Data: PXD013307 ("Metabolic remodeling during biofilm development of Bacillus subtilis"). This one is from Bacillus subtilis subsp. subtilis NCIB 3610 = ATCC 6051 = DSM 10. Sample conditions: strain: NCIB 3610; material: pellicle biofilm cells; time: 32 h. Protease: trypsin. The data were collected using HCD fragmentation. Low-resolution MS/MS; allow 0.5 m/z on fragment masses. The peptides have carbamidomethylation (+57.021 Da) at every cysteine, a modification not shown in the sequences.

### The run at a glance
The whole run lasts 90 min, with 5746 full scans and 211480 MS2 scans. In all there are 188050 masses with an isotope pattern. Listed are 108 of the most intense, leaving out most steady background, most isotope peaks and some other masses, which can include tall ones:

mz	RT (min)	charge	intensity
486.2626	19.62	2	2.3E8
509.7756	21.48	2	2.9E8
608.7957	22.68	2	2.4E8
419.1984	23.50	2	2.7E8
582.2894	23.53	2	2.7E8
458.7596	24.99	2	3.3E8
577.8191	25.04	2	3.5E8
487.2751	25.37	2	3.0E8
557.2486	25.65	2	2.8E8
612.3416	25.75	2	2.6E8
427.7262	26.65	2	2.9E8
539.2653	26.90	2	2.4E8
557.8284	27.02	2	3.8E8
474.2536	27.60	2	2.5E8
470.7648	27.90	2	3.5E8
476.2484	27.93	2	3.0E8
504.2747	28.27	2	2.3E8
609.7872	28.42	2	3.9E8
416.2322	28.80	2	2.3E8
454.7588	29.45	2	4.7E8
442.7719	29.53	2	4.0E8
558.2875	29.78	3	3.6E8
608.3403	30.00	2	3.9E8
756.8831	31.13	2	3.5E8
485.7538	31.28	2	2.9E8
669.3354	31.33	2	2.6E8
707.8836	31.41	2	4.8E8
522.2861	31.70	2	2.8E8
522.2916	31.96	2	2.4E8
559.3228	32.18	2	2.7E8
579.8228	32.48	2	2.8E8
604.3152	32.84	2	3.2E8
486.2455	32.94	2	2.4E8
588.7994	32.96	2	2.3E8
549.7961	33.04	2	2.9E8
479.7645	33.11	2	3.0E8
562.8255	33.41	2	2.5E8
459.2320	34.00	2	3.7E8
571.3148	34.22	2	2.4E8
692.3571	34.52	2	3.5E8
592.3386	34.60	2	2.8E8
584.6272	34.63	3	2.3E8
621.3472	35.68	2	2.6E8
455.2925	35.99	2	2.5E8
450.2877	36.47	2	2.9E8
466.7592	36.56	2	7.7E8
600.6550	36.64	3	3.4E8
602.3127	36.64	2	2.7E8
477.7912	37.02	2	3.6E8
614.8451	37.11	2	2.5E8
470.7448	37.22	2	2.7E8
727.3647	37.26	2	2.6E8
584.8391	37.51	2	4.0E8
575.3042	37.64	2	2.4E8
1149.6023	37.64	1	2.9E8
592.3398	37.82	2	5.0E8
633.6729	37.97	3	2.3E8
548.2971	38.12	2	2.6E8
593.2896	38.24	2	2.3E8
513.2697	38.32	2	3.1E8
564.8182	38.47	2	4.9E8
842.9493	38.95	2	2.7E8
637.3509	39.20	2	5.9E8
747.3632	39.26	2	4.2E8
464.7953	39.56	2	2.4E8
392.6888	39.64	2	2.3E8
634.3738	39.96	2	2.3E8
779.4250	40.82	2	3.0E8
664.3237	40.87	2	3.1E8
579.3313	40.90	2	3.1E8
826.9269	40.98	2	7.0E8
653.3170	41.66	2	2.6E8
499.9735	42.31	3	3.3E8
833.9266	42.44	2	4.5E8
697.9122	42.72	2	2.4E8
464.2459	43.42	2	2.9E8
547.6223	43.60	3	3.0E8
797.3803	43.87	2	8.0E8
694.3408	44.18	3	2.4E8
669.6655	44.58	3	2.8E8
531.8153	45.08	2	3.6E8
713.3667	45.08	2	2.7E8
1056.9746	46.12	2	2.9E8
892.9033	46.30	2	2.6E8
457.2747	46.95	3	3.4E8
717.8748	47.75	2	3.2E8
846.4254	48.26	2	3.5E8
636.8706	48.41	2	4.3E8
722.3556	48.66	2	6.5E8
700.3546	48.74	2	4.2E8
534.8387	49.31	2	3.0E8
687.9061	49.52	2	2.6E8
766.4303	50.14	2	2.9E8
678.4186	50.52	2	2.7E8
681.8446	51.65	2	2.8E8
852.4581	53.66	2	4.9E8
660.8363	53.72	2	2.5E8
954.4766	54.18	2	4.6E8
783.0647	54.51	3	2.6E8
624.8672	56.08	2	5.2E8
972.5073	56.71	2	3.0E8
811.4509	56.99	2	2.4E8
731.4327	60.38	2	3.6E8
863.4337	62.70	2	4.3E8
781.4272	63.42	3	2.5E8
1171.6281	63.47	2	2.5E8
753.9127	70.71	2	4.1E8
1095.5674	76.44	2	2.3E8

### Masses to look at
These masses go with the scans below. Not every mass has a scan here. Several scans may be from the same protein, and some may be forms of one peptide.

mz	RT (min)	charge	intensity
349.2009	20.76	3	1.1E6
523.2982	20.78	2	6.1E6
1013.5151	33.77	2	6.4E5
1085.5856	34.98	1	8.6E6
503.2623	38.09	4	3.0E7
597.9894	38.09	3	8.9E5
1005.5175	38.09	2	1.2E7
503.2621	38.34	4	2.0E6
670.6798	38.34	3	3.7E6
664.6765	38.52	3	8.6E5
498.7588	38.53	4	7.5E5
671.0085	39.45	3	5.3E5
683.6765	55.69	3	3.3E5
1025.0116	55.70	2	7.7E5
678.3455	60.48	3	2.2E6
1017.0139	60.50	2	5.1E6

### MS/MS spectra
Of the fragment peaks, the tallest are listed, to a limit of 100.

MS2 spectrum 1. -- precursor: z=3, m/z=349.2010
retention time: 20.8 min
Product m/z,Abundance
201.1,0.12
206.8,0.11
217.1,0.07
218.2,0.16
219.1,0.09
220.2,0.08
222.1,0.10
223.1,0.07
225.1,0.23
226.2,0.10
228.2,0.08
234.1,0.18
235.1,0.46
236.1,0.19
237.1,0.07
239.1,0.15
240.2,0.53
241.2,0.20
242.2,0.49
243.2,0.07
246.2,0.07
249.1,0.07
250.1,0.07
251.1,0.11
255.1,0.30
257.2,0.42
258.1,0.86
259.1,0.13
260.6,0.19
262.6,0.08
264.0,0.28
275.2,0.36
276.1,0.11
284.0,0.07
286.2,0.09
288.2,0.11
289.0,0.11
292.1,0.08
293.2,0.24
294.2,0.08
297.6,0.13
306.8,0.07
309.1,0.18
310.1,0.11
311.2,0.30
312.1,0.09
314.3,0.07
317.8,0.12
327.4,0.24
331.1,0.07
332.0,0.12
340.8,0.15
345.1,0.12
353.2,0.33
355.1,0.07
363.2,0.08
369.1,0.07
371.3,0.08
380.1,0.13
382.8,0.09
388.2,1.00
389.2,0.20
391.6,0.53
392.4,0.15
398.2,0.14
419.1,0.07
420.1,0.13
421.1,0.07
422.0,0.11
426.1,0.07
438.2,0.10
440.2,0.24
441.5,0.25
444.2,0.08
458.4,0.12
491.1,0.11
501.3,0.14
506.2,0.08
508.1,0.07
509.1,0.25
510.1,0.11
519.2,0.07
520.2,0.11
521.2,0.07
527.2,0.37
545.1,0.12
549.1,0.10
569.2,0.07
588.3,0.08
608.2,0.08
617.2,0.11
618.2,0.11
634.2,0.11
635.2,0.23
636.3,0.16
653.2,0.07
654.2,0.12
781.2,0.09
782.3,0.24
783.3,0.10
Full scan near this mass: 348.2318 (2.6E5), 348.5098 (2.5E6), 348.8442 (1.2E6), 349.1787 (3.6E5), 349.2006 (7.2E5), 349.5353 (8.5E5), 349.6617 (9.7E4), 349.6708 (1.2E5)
Ions assigned: 388.2 is y3+, 258.1 is b2+, 240.2 is b2-H2O+, 257.2 is y2-H2O+, 275.2 is y2+, 311.2 is b3-H2O+, 389.2 is y3+ isotope, 501.3 is y4+, 545.1 is b5+, 588.3 is y5+
Peptide matches:
- EKAESILQK, good, 95%

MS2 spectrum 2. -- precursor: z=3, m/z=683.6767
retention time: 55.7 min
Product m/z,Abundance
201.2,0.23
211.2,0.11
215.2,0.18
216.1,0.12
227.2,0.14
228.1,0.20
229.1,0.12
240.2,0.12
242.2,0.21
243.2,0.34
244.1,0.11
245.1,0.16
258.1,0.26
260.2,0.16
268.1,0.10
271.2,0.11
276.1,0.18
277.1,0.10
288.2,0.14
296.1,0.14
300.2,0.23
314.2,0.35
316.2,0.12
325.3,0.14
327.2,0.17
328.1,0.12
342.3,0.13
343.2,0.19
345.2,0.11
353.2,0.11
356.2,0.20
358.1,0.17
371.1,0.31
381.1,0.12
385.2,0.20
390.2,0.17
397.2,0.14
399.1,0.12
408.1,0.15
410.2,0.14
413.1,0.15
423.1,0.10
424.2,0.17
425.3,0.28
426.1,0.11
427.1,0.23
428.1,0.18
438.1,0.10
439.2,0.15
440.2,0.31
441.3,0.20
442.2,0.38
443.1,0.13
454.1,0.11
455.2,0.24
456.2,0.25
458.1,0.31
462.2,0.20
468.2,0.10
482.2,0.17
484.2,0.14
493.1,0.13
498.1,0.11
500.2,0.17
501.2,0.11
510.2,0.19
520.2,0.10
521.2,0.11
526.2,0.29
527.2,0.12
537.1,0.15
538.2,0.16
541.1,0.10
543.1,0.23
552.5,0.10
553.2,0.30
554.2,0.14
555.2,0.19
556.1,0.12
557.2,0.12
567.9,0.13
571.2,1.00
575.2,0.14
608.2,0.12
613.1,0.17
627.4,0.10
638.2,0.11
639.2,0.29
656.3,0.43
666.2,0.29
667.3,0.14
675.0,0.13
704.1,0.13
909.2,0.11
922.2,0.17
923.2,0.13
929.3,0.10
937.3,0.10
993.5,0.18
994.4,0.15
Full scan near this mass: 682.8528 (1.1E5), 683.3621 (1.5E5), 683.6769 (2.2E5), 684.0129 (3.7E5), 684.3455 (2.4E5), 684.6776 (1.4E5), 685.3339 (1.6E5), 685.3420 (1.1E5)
Ions assigned: 455.2 is b4+, 462.2 is y3+, 356.2 is b3+, 228.1 is b2+, 276.1 is y2+, 993.5 is y8+, 575.2 is y4+
Peptide matches:
- INQVVTWSQAAM(ox)EIWEK, good, 90%

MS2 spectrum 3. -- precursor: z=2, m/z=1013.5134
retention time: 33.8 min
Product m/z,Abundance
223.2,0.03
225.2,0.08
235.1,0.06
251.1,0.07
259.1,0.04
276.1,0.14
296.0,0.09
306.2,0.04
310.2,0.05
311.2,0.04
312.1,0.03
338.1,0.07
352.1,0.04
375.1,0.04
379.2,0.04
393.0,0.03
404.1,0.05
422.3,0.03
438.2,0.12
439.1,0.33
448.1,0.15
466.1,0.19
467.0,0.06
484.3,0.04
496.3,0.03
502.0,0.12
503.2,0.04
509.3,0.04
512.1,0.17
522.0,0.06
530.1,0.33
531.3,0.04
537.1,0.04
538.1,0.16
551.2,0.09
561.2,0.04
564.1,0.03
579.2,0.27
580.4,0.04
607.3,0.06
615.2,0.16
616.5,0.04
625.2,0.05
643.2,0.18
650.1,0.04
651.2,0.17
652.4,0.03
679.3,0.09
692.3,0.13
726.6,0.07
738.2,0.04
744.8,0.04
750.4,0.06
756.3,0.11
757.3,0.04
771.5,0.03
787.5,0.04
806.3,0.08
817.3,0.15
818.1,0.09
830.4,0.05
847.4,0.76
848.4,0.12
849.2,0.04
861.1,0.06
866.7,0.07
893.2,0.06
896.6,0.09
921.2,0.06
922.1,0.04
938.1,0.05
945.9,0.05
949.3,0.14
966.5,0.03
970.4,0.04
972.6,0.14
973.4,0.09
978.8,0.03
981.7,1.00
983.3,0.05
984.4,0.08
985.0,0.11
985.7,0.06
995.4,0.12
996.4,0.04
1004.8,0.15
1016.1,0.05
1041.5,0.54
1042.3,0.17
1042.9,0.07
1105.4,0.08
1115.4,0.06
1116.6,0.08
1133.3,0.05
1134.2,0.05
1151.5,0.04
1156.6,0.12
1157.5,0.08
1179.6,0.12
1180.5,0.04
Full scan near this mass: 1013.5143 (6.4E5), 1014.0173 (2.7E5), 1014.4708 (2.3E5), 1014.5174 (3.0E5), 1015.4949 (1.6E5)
Ions assigned: 847.4 is y7+, 1041.5 is y9+, 439.1 is y3+, 530.1 is b5+, 579.2 is y10++, 643.2 is b6+, 512.1 is b5-H2O+, 651.2 is y5+, 615.2 is a6+, 538.1 is y4+, 1004.8 is parent-H2O++, 817.3 is y14++, 276.1 is y2+, 692.3 is y12++, 502.0 is a5+, 1156.6 is y10+, 848.4 is y7+ isotope, 756.3 is b7+, 896.6 is y16++, 984.4 is y8+, 1157.5 is y10+ isotope, 750.4 is y6+, 235.1 is b2+, 625.2 is b6-H2O+, 830.4 is y7-NH3+, 738.2 is b7-H2O+, 375.1 is b4-H2O+, 757.3 is b7+ isotope, 259.1 is y2-NH3+, 531.3 is b5+ isotope, 966.5 is y8-H2O+, 393.0 is b4+, 652.4 is y5+ isotope
Peptide matches:
- SM(ox)ASHILNDGHPVLVYTR, firm, 99%

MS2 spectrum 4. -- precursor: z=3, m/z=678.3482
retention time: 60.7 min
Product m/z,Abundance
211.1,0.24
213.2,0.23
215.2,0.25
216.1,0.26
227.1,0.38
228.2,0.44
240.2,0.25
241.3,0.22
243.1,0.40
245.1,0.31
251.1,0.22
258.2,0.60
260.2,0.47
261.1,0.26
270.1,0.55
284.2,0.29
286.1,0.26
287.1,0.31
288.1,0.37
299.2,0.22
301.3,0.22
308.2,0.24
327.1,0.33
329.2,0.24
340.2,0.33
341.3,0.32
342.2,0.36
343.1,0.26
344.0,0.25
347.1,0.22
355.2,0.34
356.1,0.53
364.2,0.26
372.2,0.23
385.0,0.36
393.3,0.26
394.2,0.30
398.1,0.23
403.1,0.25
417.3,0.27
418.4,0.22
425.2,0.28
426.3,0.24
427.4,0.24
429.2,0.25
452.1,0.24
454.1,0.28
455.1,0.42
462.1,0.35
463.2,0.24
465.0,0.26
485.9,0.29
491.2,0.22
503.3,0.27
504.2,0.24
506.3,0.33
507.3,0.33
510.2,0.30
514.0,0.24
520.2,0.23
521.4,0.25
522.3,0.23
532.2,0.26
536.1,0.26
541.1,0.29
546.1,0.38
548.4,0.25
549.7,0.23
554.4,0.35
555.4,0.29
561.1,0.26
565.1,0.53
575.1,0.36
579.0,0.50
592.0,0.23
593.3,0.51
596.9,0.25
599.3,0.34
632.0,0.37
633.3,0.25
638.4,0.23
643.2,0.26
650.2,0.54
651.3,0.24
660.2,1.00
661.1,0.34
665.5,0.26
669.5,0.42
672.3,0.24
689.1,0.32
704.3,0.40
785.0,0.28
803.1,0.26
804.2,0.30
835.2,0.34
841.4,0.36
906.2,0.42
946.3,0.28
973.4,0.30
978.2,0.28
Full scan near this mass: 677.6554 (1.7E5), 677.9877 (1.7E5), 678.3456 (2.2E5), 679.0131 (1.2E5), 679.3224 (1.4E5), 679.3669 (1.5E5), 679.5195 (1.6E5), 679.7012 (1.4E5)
Compared with scan 2, this peptide measures about 15.99 Da lighter. Recurring here: that scan's b3+, b4+, y3+ and y4+.
Ions assigned: 356.1 is b3+, 906.2 is y7+, 455.1 is b4+, 704.3 is y5+, 575.1 is y4+, 841.4 is b7+, 462.1 is y3+, 835.2 is y6+, 665.5 is b12++, 596.9 is y10++
Peptide matches:
- INQVVTWSQAAMEIWEK, good, 90%

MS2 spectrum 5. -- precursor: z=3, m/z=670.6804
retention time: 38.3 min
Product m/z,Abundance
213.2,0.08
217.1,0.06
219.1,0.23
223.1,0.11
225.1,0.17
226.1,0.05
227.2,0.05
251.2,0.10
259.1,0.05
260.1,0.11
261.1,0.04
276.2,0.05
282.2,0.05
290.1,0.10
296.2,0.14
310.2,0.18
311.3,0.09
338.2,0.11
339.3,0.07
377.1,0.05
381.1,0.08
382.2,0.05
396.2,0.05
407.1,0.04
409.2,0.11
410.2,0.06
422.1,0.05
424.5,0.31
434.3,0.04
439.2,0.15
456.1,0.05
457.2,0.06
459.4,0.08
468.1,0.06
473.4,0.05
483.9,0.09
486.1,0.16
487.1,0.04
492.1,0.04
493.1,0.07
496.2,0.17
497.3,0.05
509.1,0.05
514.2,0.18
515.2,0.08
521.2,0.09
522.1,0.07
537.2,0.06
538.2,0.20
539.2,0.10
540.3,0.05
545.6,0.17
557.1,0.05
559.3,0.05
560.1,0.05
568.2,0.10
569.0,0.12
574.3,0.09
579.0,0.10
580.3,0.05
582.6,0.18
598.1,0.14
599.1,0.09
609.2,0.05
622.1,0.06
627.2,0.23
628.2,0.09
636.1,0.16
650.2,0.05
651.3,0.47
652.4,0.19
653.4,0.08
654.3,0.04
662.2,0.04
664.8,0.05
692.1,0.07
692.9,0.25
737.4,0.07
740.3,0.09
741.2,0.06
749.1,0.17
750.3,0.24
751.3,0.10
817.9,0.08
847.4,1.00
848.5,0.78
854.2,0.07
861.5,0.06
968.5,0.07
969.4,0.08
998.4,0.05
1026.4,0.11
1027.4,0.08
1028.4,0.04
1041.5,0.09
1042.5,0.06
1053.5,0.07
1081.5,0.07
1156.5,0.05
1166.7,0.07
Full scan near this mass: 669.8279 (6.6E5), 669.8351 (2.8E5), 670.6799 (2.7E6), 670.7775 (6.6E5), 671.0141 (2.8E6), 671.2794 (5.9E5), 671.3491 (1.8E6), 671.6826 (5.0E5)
Relative to scan 3, this peptide measures about 15.99 Da lighter. Recurring here: that scan's y2+, y3+, y4+, y5+, y6+, y7+, y9+ and y10+. Moved by the same mass: that scan's b2+ to 219.1, b4+ to 377.1, b5+ to 514.2, b6+ to 627.2, b7+ to 740.3.
Ions assigned: 847.4 is y7+, 651.3 is y5+, 424.5 is y11+++ or y7++, 750.3 is y6+, 627.2 is b6+, 219.1 is b2+, 538.2 is y4+, 652.4 is y5+ isotope, 514.2 is b5+, 749.1 is y13++, 439.2 is y3+, 598.1 is y16+++, 1026.4 is b10+, 751.3 is y6+ isotope, 290.1 is b3+, 579.0 is y10++ or b16+++, 1041.5 is y9+, 628.2 is b6+ isotope, 521.2 is y9++, 740.3 is b7+, 969.4 is b9+, 1027.4 is b10+ isotope, 515.2 is b5+ isotope, 1042.5 is y9+ isotope, 422.1 is y3-NH3+, 1156.5 is y10+, 377.1 is b4+, 276.2 is y2+, 609.2 is b6-H2O+
Peptide matches:
- SMASHILNDGHPVLVYTR, firm, 99%

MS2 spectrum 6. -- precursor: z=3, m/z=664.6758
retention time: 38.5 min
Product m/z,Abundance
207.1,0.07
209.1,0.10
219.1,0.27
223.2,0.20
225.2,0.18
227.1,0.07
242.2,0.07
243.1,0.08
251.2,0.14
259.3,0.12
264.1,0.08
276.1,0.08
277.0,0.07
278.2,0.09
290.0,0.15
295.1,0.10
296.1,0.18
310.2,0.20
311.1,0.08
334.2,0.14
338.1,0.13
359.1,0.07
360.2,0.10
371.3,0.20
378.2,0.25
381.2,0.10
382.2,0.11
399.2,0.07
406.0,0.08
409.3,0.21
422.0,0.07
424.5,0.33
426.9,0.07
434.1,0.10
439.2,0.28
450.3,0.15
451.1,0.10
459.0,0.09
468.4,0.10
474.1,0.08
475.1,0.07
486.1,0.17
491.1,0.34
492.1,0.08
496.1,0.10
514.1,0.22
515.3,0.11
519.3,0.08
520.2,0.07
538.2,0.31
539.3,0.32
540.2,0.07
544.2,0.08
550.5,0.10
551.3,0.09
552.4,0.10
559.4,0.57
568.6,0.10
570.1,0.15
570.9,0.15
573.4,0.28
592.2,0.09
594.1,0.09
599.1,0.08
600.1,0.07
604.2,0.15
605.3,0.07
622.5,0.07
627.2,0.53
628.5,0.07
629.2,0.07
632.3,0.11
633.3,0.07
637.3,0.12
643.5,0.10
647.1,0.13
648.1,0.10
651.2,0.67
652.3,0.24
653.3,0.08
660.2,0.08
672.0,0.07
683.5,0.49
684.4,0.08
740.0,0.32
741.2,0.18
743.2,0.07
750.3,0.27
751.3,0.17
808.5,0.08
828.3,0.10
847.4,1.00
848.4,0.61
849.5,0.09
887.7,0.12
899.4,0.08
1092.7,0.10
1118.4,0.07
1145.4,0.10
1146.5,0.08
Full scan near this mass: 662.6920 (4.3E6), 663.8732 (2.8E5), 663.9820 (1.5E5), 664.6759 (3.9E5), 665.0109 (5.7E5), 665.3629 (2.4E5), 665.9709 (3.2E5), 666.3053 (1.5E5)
Relative to scan 5, the neutral mass is about 18.01 Da lighter. Shared peaks include scan 5's b5+, b6+, y2+, y3+, y4+, y5+, y6+ and y7+. Shifted by that mass, divided by the ion's charge: scan 5's y13++ to 740.0.
Ions assigned: 847.4 is y7+, 651.2 is y5+, 848.4 is y7+ isotope, 627.2 is b6+, 683.5 is y12++, 424.5 is y7++, 539.3 is y14+++, 740.0 is y13++, 538.2 is y4+, 439.2 is y3+, 573.4 is b11++, 750.3 is y6+, 652.3 is y5+ isotope, 514.1 is b5+, 751.3 is y6+ isotope, 290.0 is b3+, 1145.4 is b11+, 276.1 is y2+, 1146.5 is b11+ isotope, 808.5 is y14++, 359.1 is b4-H2O+, 422.0 is y3-NH3+
Peptide matches:
- SMASHILND(-h2o)GHPVLVYTR, good, 85%

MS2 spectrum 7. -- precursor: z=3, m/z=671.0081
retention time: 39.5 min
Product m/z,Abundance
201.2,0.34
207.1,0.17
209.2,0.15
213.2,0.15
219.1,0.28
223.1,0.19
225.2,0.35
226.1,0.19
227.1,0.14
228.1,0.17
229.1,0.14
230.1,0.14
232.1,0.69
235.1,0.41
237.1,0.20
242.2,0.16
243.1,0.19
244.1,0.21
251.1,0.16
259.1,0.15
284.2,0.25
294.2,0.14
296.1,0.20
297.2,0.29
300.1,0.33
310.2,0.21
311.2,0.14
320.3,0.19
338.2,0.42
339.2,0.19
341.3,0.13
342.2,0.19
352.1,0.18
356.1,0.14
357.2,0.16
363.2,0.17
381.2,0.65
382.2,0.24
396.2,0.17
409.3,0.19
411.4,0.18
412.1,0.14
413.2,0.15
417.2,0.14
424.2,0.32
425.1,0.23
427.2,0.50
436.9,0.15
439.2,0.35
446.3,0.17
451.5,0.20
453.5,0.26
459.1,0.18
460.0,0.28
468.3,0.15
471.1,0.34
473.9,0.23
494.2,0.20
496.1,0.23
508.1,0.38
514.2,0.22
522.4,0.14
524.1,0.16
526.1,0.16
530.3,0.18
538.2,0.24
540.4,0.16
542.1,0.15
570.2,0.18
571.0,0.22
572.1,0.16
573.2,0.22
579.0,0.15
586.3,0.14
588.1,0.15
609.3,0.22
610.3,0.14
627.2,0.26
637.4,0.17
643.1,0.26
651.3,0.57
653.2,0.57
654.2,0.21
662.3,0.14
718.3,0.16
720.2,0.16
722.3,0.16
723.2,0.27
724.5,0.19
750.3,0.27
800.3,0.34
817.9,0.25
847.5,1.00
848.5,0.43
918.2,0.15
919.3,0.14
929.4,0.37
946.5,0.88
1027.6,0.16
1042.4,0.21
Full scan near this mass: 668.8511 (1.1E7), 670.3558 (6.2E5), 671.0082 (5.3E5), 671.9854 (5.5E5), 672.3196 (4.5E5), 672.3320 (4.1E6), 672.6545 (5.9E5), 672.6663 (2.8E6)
Against scan 5, the neutral mass is about 0.98 Da heavier. Recurring here: scan 5's b6+, y3+, y4+, y5+, y6+ and y7+.
Ions assigned: 847.5 is y7+, 651.3 is y5+, 848.5 is y7+ isotope, 439.2 is y3+, 750.3 is y6+, 627.2 is b6+, 817.9 is y14++, 538.2 is y4+, 496.1 is b5-H2O+, 514.2 is b5+ or b10++, 722.3 is b7-H2O+, 579.0 is y10++, 259.1 is y2-NH3+
Peptide matches:
- SMASHILN(deam)DGHPVLVYTR, good, 90%

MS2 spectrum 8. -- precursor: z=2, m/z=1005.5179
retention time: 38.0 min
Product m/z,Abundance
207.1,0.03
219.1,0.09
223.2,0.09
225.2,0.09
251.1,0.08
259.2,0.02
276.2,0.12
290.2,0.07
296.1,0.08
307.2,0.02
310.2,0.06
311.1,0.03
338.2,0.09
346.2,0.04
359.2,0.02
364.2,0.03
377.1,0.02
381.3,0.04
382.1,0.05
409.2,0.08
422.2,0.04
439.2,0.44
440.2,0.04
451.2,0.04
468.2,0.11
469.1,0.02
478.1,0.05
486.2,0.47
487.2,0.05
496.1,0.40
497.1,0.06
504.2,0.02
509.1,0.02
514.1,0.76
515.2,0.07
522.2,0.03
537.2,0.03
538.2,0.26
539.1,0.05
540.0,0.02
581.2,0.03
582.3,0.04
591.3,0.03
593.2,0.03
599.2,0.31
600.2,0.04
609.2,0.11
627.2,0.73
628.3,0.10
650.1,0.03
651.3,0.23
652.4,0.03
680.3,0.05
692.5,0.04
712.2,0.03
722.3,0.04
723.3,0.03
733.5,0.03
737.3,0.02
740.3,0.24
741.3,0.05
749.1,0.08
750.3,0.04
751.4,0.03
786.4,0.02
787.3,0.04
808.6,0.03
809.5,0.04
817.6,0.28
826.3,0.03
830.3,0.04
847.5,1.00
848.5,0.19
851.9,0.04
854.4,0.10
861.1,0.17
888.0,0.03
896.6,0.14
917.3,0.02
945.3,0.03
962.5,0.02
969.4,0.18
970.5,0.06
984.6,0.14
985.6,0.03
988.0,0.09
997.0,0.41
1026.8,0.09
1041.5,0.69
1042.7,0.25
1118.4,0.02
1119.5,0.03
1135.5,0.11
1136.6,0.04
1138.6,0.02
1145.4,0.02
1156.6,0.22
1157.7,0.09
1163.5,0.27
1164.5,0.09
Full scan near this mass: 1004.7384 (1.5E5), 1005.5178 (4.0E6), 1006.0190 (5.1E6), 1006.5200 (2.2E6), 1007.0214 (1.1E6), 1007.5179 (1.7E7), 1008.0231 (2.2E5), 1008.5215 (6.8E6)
The same neutral mass as scan 5, at another charge and at about the same time. Recurring here: that scan's y2+, y3+, y4+, y5+, y7+, y9+, y10+ and y13++.
Ions assigned: 847.5 is y7+, 514.1 is b5+, 627.2 is b6+, 1041.5 is y9+, 486.2 is a5+, 439.2 is y3+, 496.1 is b5-H2O+, 599.2 is a6+, 817.6 is y14++, 1163.5 is b11+, 538.2 is y4+, 1042.7 is y9+ isotope, 740.3 is b7+, 651.3 is y5+, 1156.6 is y10+, 848.5 is y7+ isotope, 969.4 is b9+, 861.1 is y15++, 896.6 is y16++, 984.6 is y8+, 276.2 is y2+, 609.2 is b6-H2O+, 854.4 is b8+, 628.3 is b6+ isotope, 219.1 is b2+, 1164.5 is b11+ isotope, 1157.7 is y10+ isotope, 749.1 is y13++, 515.2 is b5+ isotope, 290.2 is b3+, 497.1 is b5-H2O+ isotope, 970.5 is b9+ isotope, 741.3 is b7+ isotope, 539.1 is y4+ isotope, 440.2 is y3+ isotope, 722.3 is b7-H2O+, 422.2 is y3-NH3+, 985.6 is y8+ isotope, 652.4 is y5+ isotope, 733.5 is y6-NH3+, 826.3 is a8+, 377.1 is b4+, 259.2 is y2-NH3+, 1138.6 is y10-H2O+, 1145.4 is b11-H2O+, 359.2 is b4-H2O+
Peptide matches:
- SMASHILNDGHPVLVYTR, firm, 99%

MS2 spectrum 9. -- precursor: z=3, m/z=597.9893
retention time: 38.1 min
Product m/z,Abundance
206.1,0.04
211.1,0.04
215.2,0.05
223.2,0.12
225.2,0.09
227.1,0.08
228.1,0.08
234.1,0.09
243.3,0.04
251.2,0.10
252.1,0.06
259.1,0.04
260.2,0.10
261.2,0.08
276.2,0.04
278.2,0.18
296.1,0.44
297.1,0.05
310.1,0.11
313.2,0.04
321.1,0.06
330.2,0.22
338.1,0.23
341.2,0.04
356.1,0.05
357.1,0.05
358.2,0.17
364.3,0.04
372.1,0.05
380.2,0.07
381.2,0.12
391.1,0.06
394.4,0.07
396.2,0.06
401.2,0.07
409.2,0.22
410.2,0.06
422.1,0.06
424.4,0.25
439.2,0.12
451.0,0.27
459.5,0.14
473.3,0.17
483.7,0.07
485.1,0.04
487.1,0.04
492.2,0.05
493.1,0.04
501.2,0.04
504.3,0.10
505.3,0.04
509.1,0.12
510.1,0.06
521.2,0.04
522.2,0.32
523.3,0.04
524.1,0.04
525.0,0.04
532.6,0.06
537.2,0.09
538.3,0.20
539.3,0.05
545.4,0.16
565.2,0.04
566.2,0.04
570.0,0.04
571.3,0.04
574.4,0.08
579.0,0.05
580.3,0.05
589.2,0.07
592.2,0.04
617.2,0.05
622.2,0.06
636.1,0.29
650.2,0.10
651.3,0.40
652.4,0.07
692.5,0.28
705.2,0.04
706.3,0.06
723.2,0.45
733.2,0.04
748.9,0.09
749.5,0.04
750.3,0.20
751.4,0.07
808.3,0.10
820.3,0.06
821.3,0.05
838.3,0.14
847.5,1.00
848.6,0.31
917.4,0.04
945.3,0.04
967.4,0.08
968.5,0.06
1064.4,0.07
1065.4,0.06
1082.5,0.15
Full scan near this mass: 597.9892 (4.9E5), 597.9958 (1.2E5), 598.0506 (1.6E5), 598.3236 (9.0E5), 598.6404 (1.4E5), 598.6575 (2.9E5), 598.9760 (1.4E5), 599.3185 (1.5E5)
Compared with scan 5, this peptide measures about 218.07 Da lighter. Recurring here: that scan's y2+, y3+, y4+, y5+, y7+ and y13++. Shifted by that mass: scan 5's b5+ to 296.1 (b3+ here), b6+ to 409.2 (b4+ here), b10+ to 808.3 (b8+ here).
Ions assigned: 847.5 is y7+, 296.1 is b3+, 651.3 is y5+, 522.2 is b5+ or b10++, 848.6 is y7+ isotope, 636.1 is y11++, 692.5 is y12++, 424.4 is y7++ or y11+++, 409.2 is b4+, 538.3 is y4+, 278.2 is b3-H2O+, 473.3 is b9++, 545.4 is y14+++, 439.2 is y3+, 381.2 is a4+ or b11+++, 504.3 is b5-H2O+, 808.3 is b8+, 748.9 is y13++, 574.4 is y15+++, 652.4 is y5+ isotope, 422.1 is y3-NH3+, 391.1 is b4-H2O+, 410.2 is b4+ isotope, 539.3 is y4+ isotope, 945.3 is b9+, 259.1 is y2-NH3+, 505.3 is b5-H2O+ isotope, 276.2 is y2+, 571.3 is b11++
Peptide matches:
- ASHILNDGHPVLVYTR, firm, 99%

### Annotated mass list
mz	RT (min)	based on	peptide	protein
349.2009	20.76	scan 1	EKAESILQK	ykwC
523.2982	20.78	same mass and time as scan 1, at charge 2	EKAESILQK	ykwC
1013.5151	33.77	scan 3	SM(ox)ASHILNDGHPVLVYTR	ykwC
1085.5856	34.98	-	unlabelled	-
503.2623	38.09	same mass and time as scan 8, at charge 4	SMASHILNDGHPVLVYTR	ykwC
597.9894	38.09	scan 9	ASHILNDGHPVLVYTR	ykwC
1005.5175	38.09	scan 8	SMASHILNDGHPVLVYTR	ykwC
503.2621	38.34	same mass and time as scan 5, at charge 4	SMASHILNDGHPVLVYTR	ykwC
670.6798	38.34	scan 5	SMASHILNDGHPVLVYTR	ykwC
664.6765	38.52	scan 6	SMASHILND(-h2o)GHPVLVYTR	ykwC
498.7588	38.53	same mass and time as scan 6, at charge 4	SMASHILND(-h2o)GHPVLVYTR	ykwC
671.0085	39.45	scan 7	SMASHILN(deam)DGHPVLVYTR	ykwC
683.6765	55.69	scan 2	INQVVTWSQAAM(ox)EIWEK	ytxG
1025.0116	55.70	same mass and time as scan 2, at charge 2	INQVVTWSQAAM(ox)EIWEK	ytxG
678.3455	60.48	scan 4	INQVVTWSQAAMEIWEK	ytxG
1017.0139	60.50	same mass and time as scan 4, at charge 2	INQVVTWSQAAMEIWEK	ytxG

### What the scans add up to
- Scans 1, 3, 5, 6, 7, 8 and 9: 3 peptides of Uncharacterized oxidoreductase YkwC (ykwC, O34948). These scans cover residues 16-33 and 36-44 of its 288 residues.